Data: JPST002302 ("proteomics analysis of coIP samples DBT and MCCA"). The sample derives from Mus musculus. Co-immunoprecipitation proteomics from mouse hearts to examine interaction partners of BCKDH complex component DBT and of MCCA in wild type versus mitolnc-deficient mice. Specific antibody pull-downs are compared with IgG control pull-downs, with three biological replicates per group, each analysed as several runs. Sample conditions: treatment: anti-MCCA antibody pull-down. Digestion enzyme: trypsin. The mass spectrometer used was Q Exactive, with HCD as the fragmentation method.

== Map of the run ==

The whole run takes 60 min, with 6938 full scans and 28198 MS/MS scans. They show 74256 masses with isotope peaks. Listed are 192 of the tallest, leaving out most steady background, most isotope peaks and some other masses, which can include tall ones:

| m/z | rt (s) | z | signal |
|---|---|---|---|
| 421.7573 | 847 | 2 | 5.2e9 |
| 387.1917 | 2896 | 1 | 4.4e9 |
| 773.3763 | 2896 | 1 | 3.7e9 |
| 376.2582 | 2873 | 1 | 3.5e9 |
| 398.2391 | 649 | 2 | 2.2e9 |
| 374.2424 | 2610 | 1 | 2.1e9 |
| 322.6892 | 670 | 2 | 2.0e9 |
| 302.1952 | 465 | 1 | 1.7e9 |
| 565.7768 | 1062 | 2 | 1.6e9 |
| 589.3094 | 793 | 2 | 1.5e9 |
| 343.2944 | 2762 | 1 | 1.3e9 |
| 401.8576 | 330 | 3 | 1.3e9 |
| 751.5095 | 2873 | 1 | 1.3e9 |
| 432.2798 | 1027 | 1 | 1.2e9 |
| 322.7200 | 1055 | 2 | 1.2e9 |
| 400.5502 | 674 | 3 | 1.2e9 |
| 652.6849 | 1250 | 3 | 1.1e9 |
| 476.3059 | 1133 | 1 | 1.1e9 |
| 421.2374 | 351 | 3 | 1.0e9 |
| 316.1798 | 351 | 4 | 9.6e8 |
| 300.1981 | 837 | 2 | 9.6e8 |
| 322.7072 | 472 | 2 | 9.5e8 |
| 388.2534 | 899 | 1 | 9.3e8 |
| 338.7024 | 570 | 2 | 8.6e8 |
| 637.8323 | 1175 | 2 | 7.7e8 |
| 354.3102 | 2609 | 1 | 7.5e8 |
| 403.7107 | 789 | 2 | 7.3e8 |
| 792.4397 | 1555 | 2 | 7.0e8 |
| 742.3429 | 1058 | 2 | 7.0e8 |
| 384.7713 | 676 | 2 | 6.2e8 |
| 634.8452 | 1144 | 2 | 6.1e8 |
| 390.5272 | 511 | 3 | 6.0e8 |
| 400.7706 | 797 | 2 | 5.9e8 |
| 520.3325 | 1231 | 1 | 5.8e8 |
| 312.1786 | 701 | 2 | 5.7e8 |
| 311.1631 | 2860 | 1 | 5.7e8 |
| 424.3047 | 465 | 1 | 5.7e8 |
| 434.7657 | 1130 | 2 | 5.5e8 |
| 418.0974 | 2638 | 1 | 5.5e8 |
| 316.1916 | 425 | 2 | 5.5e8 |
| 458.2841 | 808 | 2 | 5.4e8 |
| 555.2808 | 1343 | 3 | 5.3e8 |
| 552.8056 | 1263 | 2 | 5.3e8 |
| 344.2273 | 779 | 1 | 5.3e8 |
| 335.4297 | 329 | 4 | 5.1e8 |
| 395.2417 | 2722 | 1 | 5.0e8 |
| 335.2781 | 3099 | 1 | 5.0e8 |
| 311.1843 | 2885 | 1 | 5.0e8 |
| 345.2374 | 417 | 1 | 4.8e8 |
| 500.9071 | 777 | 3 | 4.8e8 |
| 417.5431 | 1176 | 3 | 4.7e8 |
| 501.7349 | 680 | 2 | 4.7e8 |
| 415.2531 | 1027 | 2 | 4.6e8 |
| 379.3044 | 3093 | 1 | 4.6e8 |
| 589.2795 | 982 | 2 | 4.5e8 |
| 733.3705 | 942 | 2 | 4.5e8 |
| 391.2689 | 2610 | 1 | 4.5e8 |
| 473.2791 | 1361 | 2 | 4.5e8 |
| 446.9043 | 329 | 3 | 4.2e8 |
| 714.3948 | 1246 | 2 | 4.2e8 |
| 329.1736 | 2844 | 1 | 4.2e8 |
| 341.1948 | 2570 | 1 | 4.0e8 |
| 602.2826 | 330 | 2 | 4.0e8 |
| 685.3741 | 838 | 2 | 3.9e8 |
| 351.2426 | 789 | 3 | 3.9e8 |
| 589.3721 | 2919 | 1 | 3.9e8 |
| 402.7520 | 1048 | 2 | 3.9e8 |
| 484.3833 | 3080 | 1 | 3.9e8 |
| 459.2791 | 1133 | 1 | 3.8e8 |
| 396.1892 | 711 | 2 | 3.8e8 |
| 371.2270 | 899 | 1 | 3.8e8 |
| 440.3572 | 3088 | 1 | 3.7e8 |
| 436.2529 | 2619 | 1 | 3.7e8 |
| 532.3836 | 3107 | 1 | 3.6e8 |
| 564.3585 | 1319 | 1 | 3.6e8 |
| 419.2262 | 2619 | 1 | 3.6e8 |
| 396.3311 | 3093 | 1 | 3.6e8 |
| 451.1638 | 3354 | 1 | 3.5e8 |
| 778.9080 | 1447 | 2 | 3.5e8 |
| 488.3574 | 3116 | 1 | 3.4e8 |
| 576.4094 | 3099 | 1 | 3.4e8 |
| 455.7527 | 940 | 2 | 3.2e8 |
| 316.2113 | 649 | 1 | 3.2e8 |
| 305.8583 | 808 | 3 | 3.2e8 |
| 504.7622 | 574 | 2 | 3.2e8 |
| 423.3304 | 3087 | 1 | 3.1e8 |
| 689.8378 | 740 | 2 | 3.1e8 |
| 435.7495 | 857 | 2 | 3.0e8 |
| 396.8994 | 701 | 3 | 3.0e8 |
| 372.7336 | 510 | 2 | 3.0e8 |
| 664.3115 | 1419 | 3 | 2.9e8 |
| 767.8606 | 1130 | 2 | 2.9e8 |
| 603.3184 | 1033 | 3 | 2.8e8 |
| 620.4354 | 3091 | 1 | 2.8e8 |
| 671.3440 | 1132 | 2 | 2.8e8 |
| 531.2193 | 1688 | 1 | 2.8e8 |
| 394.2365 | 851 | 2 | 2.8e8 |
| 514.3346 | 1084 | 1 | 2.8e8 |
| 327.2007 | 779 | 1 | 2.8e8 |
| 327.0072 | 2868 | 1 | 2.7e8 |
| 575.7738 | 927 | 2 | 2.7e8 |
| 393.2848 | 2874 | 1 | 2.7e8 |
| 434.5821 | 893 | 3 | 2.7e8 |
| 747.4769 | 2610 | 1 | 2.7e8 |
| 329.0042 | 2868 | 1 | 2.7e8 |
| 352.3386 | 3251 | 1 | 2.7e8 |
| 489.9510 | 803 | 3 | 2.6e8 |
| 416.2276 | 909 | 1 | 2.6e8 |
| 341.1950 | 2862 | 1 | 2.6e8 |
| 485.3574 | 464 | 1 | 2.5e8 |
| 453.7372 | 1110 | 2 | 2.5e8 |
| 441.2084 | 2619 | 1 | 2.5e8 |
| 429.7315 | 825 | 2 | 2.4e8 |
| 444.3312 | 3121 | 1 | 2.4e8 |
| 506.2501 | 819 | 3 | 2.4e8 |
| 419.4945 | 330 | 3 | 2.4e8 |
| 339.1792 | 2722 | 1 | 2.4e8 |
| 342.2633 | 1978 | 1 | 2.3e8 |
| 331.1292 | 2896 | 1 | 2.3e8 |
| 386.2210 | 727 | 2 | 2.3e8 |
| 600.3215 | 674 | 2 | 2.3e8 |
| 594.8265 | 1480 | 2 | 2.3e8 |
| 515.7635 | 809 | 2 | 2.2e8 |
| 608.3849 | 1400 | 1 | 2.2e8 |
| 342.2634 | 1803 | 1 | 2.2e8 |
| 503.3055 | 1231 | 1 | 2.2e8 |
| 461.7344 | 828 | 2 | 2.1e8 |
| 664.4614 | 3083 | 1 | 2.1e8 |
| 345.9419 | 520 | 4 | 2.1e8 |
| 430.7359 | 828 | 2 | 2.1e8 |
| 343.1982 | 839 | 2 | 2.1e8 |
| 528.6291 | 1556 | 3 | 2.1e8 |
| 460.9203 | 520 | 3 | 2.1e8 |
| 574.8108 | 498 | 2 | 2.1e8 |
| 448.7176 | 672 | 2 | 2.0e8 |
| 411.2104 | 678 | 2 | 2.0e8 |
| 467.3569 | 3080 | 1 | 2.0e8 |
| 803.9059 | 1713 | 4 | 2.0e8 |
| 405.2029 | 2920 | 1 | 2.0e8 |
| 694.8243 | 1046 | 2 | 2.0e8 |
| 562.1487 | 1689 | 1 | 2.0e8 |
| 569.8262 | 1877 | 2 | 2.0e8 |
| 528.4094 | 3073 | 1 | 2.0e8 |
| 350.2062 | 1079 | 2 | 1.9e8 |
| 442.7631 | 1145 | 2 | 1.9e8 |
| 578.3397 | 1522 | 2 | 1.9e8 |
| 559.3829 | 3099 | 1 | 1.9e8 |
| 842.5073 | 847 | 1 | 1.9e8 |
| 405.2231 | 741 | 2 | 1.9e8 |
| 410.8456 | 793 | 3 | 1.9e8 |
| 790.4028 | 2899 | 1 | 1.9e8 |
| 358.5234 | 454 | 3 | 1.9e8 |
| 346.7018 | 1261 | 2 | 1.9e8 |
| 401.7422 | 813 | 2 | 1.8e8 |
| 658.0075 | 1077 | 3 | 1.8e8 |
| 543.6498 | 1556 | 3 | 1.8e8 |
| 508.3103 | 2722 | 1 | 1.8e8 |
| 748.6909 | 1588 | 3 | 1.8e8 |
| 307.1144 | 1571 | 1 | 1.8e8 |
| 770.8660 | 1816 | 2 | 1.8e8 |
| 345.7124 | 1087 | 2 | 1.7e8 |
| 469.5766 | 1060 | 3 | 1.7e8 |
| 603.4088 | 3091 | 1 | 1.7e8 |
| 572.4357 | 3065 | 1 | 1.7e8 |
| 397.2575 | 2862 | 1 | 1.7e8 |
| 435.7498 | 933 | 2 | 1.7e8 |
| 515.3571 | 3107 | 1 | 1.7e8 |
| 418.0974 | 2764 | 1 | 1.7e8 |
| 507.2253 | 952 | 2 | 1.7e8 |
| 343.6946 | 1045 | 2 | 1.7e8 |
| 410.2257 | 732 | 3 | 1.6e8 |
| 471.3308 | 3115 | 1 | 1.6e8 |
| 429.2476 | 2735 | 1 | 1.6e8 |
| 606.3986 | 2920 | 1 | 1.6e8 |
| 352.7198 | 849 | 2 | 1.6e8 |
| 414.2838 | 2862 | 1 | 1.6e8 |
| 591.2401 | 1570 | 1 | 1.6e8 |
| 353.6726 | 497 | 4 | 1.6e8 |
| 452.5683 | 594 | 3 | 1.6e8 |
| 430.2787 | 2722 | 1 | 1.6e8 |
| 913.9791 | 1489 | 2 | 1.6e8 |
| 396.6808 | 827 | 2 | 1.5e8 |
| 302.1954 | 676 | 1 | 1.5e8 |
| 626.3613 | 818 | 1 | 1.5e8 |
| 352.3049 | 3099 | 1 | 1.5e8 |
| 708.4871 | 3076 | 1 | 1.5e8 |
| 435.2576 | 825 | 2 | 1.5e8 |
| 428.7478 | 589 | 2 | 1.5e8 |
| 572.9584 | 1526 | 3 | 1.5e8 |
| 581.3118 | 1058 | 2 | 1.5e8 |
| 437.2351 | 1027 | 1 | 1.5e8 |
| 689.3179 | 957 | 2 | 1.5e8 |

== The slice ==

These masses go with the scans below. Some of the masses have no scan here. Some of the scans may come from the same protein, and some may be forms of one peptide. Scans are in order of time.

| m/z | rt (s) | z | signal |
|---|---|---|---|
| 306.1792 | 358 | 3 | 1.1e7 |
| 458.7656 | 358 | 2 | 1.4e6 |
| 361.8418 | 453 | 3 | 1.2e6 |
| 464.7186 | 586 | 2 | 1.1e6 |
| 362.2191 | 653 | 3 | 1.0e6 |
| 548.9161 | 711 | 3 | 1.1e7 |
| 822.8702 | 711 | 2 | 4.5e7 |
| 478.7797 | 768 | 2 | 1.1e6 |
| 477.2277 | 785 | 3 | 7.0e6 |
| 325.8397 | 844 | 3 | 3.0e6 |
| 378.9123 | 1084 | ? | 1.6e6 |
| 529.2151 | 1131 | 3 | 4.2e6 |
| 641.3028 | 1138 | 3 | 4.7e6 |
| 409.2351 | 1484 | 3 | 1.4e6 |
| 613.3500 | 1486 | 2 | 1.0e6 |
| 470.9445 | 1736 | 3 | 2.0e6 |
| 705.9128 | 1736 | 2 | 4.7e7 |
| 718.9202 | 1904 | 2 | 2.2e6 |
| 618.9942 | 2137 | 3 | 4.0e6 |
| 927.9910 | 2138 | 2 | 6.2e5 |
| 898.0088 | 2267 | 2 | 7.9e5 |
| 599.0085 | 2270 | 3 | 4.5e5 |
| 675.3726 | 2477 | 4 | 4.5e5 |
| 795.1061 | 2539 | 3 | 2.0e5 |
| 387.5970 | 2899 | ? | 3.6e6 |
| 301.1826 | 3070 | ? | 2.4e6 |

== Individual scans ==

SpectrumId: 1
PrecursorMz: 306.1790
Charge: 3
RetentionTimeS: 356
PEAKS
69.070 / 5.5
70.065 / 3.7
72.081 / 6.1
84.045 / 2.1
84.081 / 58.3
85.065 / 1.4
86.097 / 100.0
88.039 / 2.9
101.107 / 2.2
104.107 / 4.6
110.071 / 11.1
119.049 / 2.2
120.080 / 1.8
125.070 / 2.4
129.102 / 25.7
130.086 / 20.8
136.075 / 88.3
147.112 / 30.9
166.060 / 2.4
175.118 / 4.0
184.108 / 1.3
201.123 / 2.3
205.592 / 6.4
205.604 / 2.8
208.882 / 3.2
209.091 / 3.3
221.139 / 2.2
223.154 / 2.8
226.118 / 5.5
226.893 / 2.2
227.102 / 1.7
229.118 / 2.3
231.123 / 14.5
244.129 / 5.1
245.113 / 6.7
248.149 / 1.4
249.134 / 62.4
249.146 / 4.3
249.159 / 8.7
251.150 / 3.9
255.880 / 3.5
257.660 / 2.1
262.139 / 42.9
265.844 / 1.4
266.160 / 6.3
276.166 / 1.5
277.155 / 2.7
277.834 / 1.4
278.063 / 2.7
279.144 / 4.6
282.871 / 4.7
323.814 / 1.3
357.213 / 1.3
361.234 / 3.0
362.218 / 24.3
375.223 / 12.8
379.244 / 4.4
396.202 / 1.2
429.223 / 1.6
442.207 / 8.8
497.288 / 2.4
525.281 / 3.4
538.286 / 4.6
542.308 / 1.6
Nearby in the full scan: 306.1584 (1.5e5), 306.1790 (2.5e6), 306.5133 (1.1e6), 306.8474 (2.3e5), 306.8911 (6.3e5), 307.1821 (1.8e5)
Candidates, best first:
1) KHIYIDK (prob. 0.99)
From: Succinate--CoA ligase [ADP/GDP-forming] subunit alpha, mitochondrial (Suclg1, Q9WUM5)
Peak annotations:
  147.112 y1
  262.139 y2
  375.223 y3
  538.286 y4
  266.160 b2
  379.244 b3
  542.308 b4
  129.102 y1-H2O
  130.086 y1-NH3
  244.129 y2-H2O
  245.113 y2-NH3
  357.213 y3-H2O
  248.149 b2-H2O
  249.134 b2-NH3
  125.070 b2-NH3^2
  361.234 b3-H2O
  362.218 b3-NH3
  525.281 b4-NH3
  101.107 a1
  201.123 internal ID-CO
  223.154 internal HI-CO
  229.118 internal ID
  249.159 internal IY-CO
  251.150 internal HI
  277.155 internal IY
  84.081 K-NH3 immonium
  86.097 L/I immonium
  88.039 D immonium
  110.071 H immonium
  136.075 Y immonium

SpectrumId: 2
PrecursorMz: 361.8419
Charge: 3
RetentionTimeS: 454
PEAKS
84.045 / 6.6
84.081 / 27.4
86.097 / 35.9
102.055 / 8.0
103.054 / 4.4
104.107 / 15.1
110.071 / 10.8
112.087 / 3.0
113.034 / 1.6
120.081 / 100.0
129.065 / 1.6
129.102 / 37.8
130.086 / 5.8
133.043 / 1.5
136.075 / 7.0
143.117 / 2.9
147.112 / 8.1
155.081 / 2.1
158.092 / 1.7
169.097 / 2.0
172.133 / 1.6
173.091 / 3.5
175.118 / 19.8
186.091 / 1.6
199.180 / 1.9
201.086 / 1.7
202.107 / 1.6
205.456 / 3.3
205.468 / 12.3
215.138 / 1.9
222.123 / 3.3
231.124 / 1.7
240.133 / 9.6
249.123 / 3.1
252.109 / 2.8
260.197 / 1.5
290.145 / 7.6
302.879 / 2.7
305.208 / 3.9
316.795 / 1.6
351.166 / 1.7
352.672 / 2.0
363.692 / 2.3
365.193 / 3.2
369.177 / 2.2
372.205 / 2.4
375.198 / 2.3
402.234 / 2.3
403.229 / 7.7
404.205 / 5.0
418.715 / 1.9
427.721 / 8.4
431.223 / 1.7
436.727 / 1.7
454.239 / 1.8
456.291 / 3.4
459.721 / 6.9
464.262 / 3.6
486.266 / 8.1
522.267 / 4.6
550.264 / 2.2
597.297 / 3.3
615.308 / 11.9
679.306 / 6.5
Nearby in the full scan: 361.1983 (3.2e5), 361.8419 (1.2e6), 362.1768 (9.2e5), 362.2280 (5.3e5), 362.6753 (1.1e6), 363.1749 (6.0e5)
Candidates, best first:
1) FEKEM(ox)IDR (prob. 0.99)
From: 2,4-dienoyl-CoA reductase [(3E)-enoyl-CoA-producing], mitochondrial (Decr1, Q9CQ62)
Peak annotations:
  175.118 y1
  290.145 y2
  403.229 y3
  550.264 y4
  679.306 y5
  404.205 y6^2
  158.092 y1-NH3
  486.266 y4-CH4SO
  615.308 y5-CH4SO
  372.205 y6-CH4SO^2
  459.721 y7-H2O^2
  249.123 a2
  84.045 E-H2O immonium
  84.081 K-NH3 immonium
  86.097 L/I immonium
  102.055 E immonium
  112.087 R-NH3 immonium
  120.081 F immonium

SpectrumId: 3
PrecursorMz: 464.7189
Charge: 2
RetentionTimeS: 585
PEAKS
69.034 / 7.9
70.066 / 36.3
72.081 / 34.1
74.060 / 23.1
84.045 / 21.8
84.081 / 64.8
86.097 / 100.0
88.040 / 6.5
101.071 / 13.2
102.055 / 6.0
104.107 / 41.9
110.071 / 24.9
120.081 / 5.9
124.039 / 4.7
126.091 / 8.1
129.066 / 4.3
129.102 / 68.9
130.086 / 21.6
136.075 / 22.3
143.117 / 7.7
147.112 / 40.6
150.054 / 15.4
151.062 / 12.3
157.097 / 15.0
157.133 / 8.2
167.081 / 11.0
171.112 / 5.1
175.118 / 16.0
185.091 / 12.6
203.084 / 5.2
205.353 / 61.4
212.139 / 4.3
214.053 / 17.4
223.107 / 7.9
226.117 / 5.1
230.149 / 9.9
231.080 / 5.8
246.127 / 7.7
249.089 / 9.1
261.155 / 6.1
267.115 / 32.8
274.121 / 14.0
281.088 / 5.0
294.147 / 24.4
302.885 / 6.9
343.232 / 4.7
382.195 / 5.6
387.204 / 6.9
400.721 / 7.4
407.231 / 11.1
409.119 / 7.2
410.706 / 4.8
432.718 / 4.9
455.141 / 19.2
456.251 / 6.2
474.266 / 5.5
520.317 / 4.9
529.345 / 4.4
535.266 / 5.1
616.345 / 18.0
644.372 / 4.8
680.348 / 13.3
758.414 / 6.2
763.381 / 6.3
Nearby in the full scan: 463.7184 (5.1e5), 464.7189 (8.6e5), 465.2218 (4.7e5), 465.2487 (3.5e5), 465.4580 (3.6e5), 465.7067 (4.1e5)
Candidates, best first:
1) TM(ox)C(cam)LIM(ox)K (prob. 0.99)
From: Sulfide:quinone oxidoreductase, mitochondrial (Sqor, Q9R112)
Peak annotations:
  147.112 y1
  294.147 y2
  407.231 y3
  520.317 y4
  680.348 y5
  249.089 b2
  409.119 b3
  129.102 y1-H2O
  130.086 y1-NH3
  230.149 y2-CH4SO
  343.232 y3-CH4SO
  616.345 y5-CH4SO
  763.381 y6-CH4SO
  185.091 b2-CH4SO
  231.080 b2-H2O
  74.060 a1
  432.718 precursor-CH4SO^2
  387.204 internal C(cam)LI
  84.081 K-NH3 immonium
  86.097 L/I immonium

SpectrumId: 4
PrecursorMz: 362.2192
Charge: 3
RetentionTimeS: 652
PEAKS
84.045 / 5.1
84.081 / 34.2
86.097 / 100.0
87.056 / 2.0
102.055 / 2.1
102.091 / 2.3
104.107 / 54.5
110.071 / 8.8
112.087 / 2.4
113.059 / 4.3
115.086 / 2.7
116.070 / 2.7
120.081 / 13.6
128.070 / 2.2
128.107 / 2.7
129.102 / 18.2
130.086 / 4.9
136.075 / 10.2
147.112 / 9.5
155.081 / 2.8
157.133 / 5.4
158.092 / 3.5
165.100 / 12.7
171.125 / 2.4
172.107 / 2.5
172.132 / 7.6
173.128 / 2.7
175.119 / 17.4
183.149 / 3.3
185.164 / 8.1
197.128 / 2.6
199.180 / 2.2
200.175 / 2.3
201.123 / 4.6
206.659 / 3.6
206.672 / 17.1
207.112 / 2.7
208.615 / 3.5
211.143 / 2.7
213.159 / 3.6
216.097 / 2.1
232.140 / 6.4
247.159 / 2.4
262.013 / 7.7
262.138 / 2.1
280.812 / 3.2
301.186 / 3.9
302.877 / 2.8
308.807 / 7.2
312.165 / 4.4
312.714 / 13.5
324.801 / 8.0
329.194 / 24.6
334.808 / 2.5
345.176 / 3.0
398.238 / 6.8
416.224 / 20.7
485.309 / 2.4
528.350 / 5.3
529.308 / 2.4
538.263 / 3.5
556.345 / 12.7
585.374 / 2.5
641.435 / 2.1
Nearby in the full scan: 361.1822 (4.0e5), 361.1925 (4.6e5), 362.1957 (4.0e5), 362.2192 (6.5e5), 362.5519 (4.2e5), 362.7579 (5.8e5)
Candidates, best first:
1) KVLSGALSPGR (prob. 0.99)
From: Methylmalonic aciduria type A homolog, mitochondrial (Mmaa, Q8C7H1)
Peak annotations:
  175.119 y1
  232.140 y2
  329.194 y3
  165.100 y3^2
  416.224 y4
  208.615 y4^2
  529.308 y5
  485.309 b5
  556.345 b6
  158.092 y1-NH3
  312.165 y3-NH3
  211.143 b2-NH3
  200.175 a2
  528.350 a6
  216.097 internal SGA
  84.081 K-NH3 immonium
  86.097 L/I immonium
  112.087 R-NH3 immonium

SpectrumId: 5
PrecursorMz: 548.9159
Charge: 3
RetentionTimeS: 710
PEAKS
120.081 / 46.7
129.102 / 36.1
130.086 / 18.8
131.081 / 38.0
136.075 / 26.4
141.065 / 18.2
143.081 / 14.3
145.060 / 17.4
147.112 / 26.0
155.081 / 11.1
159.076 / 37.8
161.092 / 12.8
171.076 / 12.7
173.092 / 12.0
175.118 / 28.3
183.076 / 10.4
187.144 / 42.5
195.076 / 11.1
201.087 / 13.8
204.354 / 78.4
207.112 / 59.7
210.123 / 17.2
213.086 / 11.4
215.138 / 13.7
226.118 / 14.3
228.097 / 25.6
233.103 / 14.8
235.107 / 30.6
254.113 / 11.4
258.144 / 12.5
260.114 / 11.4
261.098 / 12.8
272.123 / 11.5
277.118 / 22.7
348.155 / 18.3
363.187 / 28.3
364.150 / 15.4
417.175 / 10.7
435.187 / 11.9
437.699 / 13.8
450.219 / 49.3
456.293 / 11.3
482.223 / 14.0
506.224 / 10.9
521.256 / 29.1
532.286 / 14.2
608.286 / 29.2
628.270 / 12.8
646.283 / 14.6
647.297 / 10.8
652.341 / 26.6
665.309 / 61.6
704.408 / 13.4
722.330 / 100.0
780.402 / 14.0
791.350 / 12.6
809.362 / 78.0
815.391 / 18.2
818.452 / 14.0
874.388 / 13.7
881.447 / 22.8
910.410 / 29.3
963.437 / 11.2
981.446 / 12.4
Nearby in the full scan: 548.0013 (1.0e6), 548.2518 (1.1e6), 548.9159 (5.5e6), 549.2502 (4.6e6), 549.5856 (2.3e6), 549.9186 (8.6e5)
Candidates, best first:
1) GTSFEAAATSGGSASSEK (prob. 0.99)
From: Electron transfer flavoprotein subunit alpha, mitochondrial (Etfa, Q99LC5)
Peak annotations:
  147.112 y1
  363.187 y3
  450.219 y4
  521.256 y5
  608.286 y6
  665.309 y7
  722.330 y8
  809.362 y9
  910.410 y10
  981.446 y11
  159.076 b2
  129.102 y1-H2O
  130.086 y1-NH3
  258.144 y2-H2O
  173.092 y3-H2O^2
  647.297 y7-H2O
  791.350 y9-H2O
  963.437 y11-H2O
  482.223 y11-H2O^2
  141.065 b2-H2O
  228.097 b3-H2O
  646.283 b7-H2O
  131.081 a2
  143.081 internal AA
  145.060 internal SG
  183.076 internal EA-H2O
  201.087 internal EA
  207.112 internal SF-CO
  235.107 internal SF
  254.113 internal EAA-H2O
  272.123 internal EAA
  277.118 internal FE
  348.155 internal FEA
  364.150 internal SFE
  435.187 internal SFEA
  120.081 F immonium

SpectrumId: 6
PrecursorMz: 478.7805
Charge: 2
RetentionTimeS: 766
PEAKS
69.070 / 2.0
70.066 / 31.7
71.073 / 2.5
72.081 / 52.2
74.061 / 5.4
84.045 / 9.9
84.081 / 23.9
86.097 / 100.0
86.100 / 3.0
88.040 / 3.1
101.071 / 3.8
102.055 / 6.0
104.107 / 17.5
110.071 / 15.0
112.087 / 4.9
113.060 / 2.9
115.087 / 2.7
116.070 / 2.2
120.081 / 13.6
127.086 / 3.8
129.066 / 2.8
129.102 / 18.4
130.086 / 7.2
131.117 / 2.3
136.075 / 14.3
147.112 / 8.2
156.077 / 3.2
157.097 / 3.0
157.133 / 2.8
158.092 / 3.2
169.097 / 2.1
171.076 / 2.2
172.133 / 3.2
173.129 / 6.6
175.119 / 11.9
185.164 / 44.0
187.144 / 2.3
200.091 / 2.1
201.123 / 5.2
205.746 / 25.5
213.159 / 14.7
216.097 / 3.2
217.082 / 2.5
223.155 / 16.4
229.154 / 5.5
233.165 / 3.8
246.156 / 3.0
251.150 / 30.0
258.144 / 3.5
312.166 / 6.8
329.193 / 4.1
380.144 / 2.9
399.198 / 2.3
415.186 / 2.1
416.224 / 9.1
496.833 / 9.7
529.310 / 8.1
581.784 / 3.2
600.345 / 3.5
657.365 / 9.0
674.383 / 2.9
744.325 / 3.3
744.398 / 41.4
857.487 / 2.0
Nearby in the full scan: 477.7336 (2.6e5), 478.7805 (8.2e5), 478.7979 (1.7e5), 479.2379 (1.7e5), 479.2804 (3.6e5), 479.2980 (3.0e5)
Against scan 4, this peptide measures about 128.09 Da lighter. The peaks in common include that scan's y1, y3, y4 and y5.
Candidates, best first:
1) VLSGALSPGR (prob. 0.99)
From: Methylmalonic aciduria type A homolog, mitochondrial (Mmaa, Q8C7H1)
Peak annotations:
  175.119 y1
  329.193 y3
  416.224 y4
  529.310 y5
  600.345 y6
  657.365 y7
  744.398 y8
  857.487 y9
  213.159 b2
  158.092 y1-NH3
  312.166 y3-NH3
  399.198 y4-NH3
  185.164 a2
  101.071 internal GA-CO
  129.066 internal GA
  173.129 internal LS-CO
  201.123 internal LS
  216.097 internal SGA
  258.144 internal LSG
  70.066 P immonium
  72.081 V immonium
  86.097 L/I immonium
  112.087 R-NH3 immonium

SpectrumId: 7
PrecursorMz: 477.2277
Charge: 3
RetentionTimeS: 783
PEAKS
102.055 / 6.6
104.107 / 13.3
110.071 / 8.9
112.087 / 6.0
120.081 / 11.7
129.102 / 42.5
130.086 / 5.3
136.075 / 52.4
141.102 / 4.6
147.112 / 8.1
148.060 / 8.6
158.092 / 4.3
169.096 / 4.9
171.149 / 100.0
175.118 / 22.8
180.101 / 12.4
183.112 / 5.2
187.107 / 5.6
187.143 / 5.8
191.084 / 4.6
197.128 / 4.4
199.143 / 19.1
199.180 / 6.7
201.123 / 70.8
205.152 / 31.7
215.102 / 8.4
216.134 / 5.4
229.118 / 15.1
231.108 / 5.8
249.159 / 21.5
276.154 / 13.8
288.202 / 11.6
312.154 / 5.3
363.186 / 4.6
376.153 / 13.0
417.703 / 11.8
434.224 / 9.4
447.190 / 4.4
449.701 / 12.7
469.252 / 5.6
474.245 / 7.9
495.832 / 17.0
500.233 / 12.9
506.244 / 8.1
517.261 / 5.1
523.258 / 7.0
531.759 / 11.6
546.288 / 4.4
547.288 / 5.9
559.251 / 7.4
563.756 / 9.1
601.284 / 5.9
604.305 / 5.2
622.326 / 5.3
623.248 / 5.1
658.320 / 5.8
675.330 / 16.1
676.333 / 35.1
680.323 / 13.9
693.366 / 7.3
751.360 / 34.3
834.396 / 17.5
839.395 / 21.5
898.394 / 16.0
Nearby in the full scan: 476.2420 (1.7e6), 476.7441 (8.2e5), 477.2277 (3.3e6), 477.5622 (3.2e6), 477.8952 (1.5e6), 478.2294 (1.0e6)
Candidates, best first:
1) TVTDM(ox)LMTIC(cam)AR selected as M+2 (prob. 0.60)
From: Talin-1 (Tln1, P26039), if the peptide is right
Peak annotations:
  175.118 y1
  751.360 y6
  506.244 y8^2
  563.756 y9^2
  201.123 b2
  158.092 y1-NH3
  474.245 y8-CH4SO^2
  531.759 y9-CH4SO^2
  183.112 b2-H2O
  500.233 b5-CH4SO
  112.087 R-NH3 immonium

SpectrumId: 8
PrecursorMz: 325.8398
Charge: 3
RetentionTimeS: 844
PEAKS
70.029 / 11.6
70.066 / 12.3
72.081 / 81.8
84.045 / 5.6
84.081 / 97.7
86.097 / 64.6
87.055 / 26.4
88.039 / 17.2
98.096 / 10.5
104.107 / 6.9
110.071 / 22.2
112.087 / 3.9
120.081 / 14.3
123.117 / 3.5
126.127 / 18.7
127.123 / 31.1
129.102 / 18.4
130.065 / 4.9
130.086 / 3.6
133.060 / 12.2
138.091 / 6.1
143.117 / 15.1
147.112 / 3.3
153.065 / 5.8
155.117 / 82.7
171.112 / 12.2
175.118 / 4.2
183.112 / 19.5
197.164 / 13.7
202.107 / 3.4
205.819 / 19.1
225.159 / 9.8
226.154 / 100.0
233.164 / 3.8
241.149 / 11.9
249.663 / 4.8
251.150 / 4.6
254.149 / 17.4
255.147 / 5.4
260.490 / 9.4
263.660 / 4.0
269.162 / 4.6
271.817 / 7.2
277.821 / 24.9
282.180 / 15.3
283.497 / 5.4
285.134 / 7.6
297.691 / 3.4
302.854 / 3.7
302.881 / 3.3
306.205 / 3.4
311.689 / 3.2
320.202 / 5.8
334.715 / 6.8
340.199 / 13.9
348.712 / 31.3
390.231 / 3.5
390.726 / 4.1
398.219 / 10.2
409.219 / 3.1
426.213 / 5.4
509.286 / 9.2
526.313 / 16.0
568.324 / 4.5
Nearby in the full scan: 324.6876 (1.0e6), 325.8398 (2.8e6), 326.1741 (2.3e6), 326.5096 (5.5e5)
Candidates, best first:
1) KLFHLGM(ox)N (prob. 0.90)
From: Sulfide:quinone oxidoreductase, mitochondrial (Sqor, Q9R112)
Peak annotations:
  133.060 y1
  526.313 b4
  263.660 b4^2
  320.202 b5^2
  348.712 b6^2
  225.159 b2-NH3
  509.286 b4-NH3
  255.147 b4-NH3^2
  311.689 b5-NH3^2
  340.199 b6-NH3^2
  398.219 internal LFH
  84.081 K-NH3 immonium
  86.097 L/I immonium
  87.055 N immonium
  110.071 H immonium
  120.081 F immonium

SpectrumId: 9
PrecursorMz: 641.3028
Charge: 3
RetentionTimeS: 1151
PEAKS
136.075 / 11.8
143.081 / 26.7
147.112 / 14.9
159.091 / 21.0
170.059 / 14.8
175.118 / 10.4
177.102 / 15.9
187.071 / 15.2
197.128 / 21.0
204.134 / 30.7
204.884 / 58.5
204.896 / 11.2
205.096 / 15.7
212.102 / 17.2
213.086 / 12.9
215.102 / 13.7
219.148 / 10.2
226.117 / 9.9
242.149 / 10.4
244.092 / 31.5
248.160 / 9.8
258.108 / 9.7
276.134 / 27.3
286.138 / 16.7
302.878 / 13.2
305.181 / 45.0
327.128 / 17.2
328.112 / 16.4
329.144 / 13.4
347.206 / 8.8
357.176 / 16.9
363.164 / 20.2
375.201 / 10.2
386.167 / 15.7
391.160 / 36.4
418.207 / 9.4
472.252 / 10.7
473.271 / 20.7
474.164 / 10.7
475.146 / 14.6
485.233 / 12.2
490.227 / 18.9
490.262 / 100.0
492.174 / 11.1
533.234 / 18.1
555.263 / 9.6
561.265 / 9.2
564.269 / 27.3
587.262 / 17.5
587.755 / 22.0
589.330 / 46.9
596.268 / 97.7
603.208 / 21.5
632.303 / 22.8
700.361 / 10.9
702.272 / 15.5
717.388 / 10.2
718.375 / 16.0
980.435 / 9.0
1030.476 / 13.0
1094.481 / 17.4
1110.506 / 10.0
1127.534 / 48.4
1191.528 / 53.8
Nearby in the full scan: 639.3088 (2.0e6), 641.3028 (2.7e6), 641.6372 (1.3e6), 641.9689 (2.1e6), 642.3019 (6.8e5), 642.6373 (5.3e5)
Candidates, best first:
1) AAVDAGFVPN(deam)DM(ox)QVGQTGK (prob. 0.55)
2) AAVDAGFVPNDM(ox)Q(deam)VGQTGK (prob. 0.40)
Localization is not certain.
From: Electron transfer flavoprotein subunit alpha, mitochondrial (Etfa, Q99LC5)
Peak annotations, taking the likeliest candidate:
  147.112 y1
  204.134 y2
  305.181 y3
  490.262 y5
  589.330 y6
  717.388 y7
  490.227 y9^2
  1094.481 y10
  1191.528 y11
  596.268 y11^2
  143.081 b2
  242.149 b3
  357.176 b4
  485.233 b6
  632.303 b7
  472.252 y5-H2O
  700.361 y7-NH3
  1030.476 y10-CH4SO
  1127.534 y11-CH4SO
  564.269 y11-CH4SO^2
  587.262 y11-H2O^2
  587.755 y11-NH3^2
  177.102 internal GF-CO
  187.071 internal DA
  197.128 internal VP
  205.096 internal GF
  213.086 internal PN(deam)
  215.102 internal VD
  244.092 internal DAG
  276.134 internal AGF
  286.138 internal AVD
  328.112 internal PN(deam)D
  375.201 internal AGFV
  391.160 internal DAGF
  475.146 internal PN(deam)DM(ox)
  603.208 internal PN(deam)DM(ox)Q
  702.272 internal PN(deam)DM(ox)QV

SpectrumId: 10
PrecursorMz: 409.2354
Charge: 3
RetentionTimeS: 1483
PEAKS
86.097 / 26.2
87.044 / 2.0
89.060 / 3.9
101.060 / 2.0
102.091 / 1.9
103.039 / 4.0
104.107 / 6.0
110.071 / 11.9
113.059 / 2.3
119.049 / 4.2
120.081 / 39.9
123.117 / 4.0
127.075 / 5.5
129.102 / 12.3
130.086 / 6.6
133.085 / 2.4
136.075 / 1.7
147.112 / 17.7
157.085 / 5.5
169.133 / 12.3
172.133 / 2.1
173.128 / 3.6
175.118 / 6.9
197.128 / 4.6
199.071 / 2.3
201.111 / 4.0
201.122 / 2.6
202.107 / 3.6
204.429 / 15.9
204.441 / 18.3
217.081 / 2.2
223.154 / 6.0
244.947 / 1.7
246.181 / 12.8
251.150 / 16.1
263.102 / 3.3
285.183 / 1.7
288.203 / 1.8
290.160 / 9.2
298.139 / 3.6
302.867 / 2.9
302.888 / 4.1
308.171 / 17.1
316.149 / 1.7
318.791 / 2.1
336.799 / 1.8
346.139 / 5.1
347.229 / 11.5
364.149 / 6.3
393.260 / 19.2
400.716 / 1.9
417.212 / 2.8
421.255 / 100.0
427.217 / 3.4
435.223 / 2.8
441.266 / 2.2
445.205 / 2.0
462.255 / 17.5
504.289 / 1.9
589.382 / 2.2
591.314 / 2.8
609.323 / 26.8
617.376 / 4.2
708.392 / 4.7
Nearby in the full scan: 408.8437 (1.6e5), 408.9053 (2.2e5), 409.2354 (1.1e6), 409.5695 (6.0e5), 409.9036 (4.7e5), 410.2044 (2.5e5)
Candidates, best first:
1) HLGLPVFN(deam)TVK (prob. 0.99)
From: Succinate--CoA ligase [ADP/GDP-forming] subunit alpha, mitochondrial (Suclg1, Q9WUM5)
Peak annotations:
  147.112 y1
  246.181 y2
  347.229 y3
  462.255 y4
  609.323 y5
  708.392 y6
  251.150 b2
  308.171 b3
  421.255 b4
  617.376 b6
  129.102 y1-H2O
  130.086 y1-NH3
  591.314 y5-H2O
  290.160 b3-H2O
  223.154 a2
  393.260 a4
  589.382 a6
  169.133 internal PV-CO
  173.128 internal TV-CO
  197.128 internal PV
  199.071 internal N(deam)T-H2O
  201.122 internal TV
  217.081 internal N(deam)T
  263.102 internal FN(deam)
  298.139 internal N(deam)TV-H2O
  316.149 internal N(deam)TV
  346.139 internal FN(deam)T-H2O
  364.149 internal FN(deam)T
  86.097 L/I immonium
  110.071 H immonium
  120.081 F immonium

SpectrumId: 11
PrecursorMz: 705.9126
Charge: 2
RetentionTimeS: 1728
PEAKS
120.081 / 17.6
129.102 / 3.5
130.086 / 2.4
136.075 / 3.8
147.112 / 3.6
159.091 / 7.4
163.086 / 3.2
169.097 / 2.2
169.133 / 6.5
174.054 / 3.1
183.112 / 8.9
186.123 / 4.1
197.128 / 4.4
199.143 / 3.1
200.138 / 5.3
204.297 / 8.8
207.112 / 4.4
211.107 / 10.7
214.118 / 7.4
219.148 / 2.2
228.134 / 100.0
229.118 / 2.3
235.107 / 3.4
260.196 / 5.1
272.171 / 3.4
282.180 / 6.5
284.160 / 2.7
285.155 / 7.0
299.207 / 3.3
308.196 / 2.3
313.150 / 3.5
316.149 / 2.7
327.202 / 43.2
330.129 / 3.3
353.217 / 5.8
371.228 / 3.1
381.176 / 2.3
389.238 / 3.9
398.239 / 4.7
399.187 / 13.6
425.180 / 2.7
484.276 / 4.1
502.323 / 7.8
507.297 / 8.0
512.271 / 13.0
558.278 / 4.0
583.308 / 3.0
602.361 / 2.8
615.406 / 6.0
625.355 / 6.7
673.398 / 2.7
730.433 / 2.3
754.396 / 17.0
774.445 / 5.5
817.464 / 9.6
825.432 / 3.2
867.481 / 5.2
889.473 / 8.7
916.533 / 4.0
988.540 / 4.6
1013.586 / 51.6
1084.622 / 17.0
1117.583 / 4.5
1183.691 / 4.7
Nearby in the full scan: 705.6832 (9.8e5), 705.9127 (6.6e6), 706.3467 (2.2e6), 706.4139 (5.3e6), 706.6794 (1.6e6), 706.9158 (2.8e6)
Candidates, best first:
1) LNVAPVSDIIEIK (prob. 0.99)
From: Electron transfer flavoprotein subunit alpha, mitochondrial (Etfa, Q99LC5)
Peak annotations:
  147.112 y1
  260.196 y2
  389.238 y3
  502.323 y4
  615.406 y5
  730.433 y6
  817.464 y7
  916.533 y8
  1013.586 y9
  507.297 y9^2
  1084.622 y10
  1183.691 y11
  228.134 b2
  327.202 b3
  398.239 b4
  129.102 y1-H2O
  130.086 y1-NH3
  371.228 y3-H2O
  211.107 b2-NH3
  200.138 a2
  299.207 a3
  169.097 internal AP
  169.133 internal PV-CO
  186.123 internal NV-CO
  197.128 internal PV
  214.118 internal NV
  229.118 internal DI
  284.160 internal PVS
  285.155 internal NVA
  316.149 internal SDI
  399.187 internal PVSD
  512.271 internal PVSDI
  625.355 internal PVSDII

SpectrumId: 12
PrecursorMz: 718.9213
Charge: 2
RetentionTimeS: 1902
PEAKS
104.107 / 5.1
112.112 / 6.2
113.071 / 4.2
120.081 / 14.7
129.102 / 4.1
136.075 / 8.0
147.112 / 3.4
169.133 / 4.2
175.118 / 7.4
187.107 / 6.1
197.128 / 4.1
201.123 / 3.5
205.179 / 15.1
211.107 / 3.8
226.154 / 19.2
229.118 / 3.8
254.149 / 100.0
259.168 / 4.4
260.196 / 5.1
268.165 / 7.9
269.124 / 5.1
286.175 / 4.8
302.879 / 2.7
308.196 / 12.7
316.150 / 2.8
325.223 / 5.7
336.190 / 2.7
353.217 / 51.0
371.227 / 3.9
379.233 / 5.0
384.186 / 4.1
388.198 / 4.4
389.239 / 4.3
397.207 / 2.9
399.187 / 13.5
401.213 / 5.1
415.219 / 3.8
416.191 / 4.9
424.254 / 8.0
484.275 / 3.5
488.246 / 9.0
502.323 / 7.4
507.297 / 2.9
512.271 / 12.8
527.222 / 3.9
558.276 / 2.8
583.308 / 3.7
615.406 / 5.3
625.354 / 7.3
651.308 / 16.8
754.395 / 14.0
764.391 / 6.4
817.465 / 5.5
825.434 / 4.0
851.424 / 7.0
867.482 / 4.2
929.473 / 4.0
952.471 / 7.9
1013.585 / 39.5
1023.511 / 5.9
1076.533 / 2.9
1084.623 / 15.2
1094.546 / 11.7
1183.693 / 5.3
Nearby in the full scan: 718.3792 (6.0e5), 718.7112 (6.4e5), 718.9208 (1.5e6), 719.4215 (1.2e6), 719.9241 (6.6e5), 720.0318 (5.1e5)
Against scan 11, the neutral mass is about 26.02 Da heavier. Shared peaks include that scan's y3, y4, y5, y7, y9, y9^2, y10 and y11. Moved by the same mass: scan 11's b2 to 254.149, b3 to 353.217, b4 to 424.254.
Candidates, best first:
1) (+26)-LNVAPVSDIIEIK (prob. 0.85)
From: Electron transfer flavoprotein subunit alpha, mitochondrial (Etfa, Q99LC5)
Peak annotations:
  147.112 y1
  260.196 y2
  389.239 y3
  502.323 y4
  615.406 y5
  817.465 y7
  1013.585 y9
  507.297 y9^2
  1084.623 y10
  1183.693 y11
  254.149 b2
  353.217 b3
  424.254 b4
  129.102 y1-H2O
  371.227 y3-H2O
  336.190 b3-NH3
  112.112 a1
  226.154 a2
  325.223 a3
  169.133 internal PV-CO
  187.107 internal VS
  197.128 internal PV
  201.123 internal DI-CO
  229.118 internal DI
  268.165 internal VAP
  316.150 internal SDI
  399.187 internal PVSD
  415.219 internal VSDI
  512.271 internal PVSDI
  625.354 internal PVSDII

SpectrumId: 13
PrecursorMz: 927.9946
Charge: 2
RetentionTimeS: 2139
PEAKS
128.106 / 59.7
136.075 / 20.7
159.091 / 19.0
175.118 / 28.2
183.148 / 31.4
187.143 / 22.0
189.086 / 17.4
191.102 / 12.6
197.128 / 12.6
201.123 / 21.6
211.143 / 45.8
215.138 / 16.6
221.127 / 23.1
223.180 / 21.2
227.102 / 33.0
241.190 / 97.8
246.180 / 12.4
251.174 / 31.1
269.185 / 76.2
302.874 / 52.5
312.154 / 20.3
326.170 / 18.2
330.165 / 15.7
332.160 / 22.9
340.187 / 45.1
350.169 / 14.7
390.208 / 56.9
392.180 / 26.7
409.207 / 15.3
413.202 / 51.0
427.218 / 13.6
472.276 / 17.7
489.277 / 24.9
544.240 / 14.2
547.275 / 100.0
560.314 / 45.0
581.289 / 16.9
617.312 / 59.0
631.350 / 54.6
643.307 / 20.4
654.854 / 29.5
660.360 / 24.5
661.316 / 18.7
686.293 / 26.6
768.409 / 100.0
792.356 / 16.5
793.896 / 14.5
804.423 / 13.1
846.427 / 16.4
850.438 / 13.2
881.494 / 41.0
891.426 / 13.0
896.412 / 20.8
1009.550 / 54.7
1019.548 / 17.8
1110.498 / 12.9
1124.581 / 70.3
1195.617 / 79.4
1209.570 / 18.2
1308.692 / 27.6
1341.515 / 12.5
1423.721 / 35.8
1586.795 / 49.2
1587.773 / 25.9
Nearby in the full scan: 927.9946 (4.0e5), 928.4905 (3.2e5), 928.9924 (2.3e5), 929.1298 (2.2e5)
Candidates, best first:
1) (ac)-LLYDLADQLHAAVGASR (prob. 0.85)
From: Electron transfer flavoprotein subunit alpha, mitochondrial (Etfa, Q99LC5)
Peak annotations:
  175.118 y1
  390.208 y4
  489.277 y5
  560.314 y6
  631.350 y7
  768.409 y8
  881.494 y9
  1009.550 y10
  1124.581 y11
  1195.617 y12
  1308.692 y13
  654.854 y13^2
  1423.721 y14
  1586.795 y15
  793.896 y15^2
  850.438 y16^2
  269.185 b2
  547.275 b4
  660.360 b5
  846.427 b7
  251.174 b2-H2O
  128.106 a1
  241.190 a2
  392.180 internal LYD
  136.075 Y immonium

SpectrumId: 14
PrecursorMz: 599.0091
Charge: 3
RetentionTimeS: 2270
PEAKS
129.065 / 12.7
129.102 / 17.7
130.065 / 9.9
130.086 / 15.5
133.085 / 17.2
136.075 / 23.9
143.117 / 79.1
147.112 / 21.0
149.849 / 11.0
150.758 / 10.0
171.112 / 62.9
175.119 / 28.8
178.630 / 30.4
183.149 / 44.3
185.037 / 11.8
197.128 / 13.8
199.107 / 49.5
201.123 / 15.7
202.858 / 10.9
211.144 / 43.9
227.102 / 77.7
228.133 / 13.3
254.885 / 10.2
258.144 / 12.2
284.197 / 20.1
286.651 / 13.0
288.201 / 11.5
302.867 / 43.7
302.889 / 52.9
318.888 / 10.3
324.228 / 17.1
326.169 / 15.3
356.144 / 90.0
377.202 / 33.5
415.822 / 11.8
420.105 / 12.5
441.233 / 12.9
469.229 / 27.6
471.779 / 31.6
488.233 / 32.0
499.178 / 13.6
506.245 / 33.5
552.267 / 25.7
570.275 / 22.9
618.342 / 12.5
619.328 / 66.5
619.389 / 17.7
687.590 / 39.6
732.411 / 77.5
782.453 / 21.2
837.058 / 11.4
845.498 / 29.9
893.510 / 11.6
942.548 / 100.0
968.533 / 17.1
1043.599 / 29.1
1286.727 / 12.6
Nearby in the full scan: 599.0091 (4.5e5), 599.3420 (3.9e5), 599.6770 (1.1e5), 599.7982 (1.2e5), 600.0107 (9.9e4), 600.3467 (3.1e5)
Candidates, best first:
1) GLLPEELTPLILETQ(deam)K (prob. 0.98)
From: Electron transfer flavoprotein subunit alpha, mitochondrial (Etfa, Q99LC5)
Peak annotations:
  147.112 y1
  377.202 y3
  506.245 y4
  619.328 y5
  732.411 y6
  845.498 y7
  942.548 y8
  471.779 y8^2
  1043.599 y9
  171.112 b2
  284.197 b3
  129.102 y1-H2O
  130.086 y1-NH3
  258.144 y2-H2O
  488.233 y4-H2O
  143.117 a2
  324.228 internal LLP
  356.144 internal PEE
  441.233 internal ELTP
  469.229 internal LPEE
  570.275 internal PEELT

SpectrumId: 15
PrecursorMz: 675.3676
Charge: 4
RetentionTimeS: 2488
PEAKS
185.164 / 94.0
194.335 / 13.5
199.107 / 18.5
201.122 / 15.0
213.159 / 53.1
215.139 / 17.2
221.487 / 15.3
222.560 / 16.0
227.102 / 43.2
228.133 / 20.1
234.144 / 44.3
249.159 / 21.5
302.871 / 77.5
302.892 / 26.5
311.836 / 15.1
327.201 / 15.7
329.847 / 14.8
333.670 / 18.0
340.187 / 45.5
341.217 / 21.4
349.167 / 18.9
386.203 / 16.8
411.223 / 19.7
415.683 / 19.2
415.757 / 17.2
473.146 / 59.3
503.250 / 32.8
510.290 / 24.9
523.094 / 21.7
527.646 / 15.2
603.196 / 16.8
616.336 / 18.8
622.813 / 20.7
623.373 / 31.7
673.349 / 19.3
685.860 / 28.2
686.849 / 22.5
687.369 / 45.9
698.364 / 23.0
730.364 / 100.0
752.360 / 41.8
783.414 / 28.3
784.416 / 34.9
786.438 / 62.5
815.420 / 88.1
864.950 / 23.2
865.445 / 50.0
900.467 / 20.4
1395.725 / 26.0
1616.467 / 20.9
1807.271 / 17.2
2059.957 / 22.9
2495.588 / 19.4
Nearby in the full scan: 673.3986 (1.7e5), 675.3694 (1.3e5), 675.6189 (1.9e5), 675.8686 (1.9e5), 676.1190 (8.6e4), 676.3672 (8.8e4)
Candidates, best first:
1) IVAPELYIAVGISGAIQ(deam)HLAGM(ox)KDSK (prob. 0.95)
From: Electron transfer flavoprotein subunit alpha, mitochondrial (Etfa, Q99LC5)
Peak annotations:
  234.144 y2
  349.167 y3
  752.360 y7
  865.445 y8
  622.813 y11^2
  686.849 y13^2
  730.364 y14^2
  815.420 y16^2
  864.950 y17^2
  900.467 y18^2
  213.159 b2
  510.290 b5
  623.373 b6
  786.438 b7
  1395.725 y14-CH4SO
  698.364 y14-CH4SO^2
  783.414 y16-CH4SO^2
  185.164 a2
  199.107 internal PE-CO
  201.122 internal IS
  227.102 internal PE
  228.133 internal AVG
  340.187 internal PEL
  341.217 internal IAVG
  411.223 internal APEL
  503.250 internal PELY
  616.336 internal PELYI
  687.369 internal PELYIA

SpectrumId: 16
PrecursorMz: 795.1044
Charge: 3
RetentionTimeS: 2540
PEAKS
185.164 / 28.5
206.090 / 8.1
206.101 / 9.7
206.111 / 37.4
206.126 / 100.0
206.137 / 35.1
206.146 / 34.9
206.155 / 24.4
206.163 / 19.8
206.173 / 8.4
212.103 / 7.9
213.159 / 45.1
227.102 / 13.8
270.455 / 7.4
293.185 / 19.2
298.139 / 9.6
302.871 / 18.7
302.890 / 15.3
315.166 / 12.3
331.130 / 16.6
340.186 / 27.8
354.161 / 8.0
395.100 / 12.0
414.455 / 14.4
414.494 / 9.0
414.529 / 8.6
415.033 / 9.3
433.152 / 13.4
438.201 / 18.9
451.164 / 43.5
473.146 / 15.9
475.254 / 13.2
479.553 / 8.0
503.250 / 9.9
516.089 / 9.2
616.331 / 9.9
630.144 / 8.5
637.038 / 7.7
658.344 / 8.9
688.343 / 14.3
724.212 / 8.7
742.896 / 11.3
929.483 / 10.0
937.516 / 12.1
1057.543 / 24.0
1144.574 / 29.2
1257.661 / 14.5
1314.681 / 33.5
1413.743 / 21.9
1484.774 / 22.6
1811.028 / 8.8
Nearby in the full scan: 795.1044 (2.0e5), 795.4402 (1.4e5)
Candidates, best first:
1) IVAPELYIAVGISGAIQHLAGM(diox)K (prob. 0.85)
From: Electron transfer flavoprotein subunit alpha, mitochondrial (Etfa, Q99LC5)
Peak annotations:
  438.201 y4
  688.343 y6
  929.483 y8
  1057.543 y10
  1144.574 y11
  1257.661 y12
  1314.681 y13
  1413.743 y14
  1484.774 y15
  742.896 y15^2
  937.516 y18^2
  213.159 b2
  185.164 a2
  298.139 internal APE
  315.166 internal GISG
  340.186 internal PEL
  503.250 internal PELY
  616.331 internal PELYI

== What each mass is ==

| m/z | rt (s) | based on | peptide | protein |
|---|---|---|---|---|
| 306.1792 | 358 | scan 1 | KHIYIDK | Suclg1 |
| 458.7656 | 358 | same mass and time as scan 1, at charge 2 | KHIYIDK | Suclg1 |
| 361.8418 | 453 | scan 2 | FEKEM(ox)IDR | Decr1 |
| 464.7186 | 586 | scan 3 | TM(ox)C(cam)LIM(ox)K | Sqor |
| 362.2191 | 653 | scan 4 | KVLSGALSPGR | Mmaa |
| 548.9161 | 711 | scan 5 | GTSFEAAATSGGSASSEK | Etfa |
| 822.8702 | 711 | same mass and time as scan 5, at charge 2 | GTSFEAAATSGGSASSEK | Etfa |
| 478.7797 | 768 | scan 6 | VLSGALSPGR | Mmaa |
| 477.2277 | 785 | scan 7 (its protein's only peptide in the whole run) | TVTDM(ox)LMTIC(cam)AR selected as M+2 (uncertain) | Tln1, if the peptide is right (rests on one peptide) |
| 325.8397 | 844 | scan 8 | KLFHLGM(ox)N | Sqor |
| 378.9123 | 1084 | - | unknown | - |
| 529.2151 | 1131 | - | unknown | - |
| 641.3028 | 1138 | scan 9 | AAVDAGFVPN(deam)DM(ox)QVGQTGK (site uncertain) | Etfa |
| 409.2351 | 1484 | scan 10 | HLGLPVFN(deam)TVK | Suclg1 |
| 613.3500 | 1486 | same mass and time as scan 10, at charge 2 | HLGLPVFN(deam)TVK | Suclg1 |
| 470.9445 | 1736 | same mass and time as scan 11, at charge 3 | LNVAPVSDIIEIK | Etfa |
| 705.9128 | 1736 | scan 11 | LNVAPVSDIIEIK | Etfa |
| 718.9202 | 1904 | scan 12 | (+26)-LNVAPVSDIIEIK | Etfa |
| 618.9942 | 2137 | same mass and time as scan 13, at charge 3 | (ac)-LLYDLADQLHAAVGASR | Etfa |
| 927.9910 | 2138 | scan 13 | (ac)-LLYDLADQLHAAVGASR | Etfa |
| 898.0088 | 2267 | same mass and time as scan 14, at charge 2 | GLLPEELTPLILETQ(deam)K | Etfa |
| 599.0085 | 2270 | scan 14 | GLLPEELTPLILETQ(deam)K | Etfa |
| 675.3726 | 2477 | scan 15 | IVAPELYIAVGISGAIQ(deam)HLAGM(ox)KDSK | Etfa |
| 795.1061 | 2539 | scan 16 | IVAPELYIAVGISGAIQHLAGM(diox)K | Etfa |
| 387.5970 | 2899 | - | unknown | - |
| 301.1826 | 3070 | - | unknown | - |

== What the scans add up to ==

- Scans 1 and 10: 2 peptides of Succinate--CoA ligase [ADP/GDP-forming] subunit alpha, mitochondrial (Suclg1, Q9WUM5). These scans cover residues 48-54 and 95-105 of its 346 residues.
- Scans 3 and 8: 2 peptides of Sulfide:quinone oxidoreductase, mitochondrial (Sqor, Q9R112). These scans cover residues 359-365 and 443-450 of its 450 residues.
- Scans 4 and 6: 2 peptides of Methylmalonic aciduria type A homolog, mitochondrial (Mmaa, Q8C7H1). These scans cover residues 392-402 of its 415 residues.
- Scans 5, 9, 11, 12, 13, 14, 15 and 16: 7 peptides of Electron transfer flavoprotein subunit alpha, mitochondrial (Etfa, Q99LC5). These scans cover residues 86-101, 127-139, 170-187 and 233-294 of its 333 residues.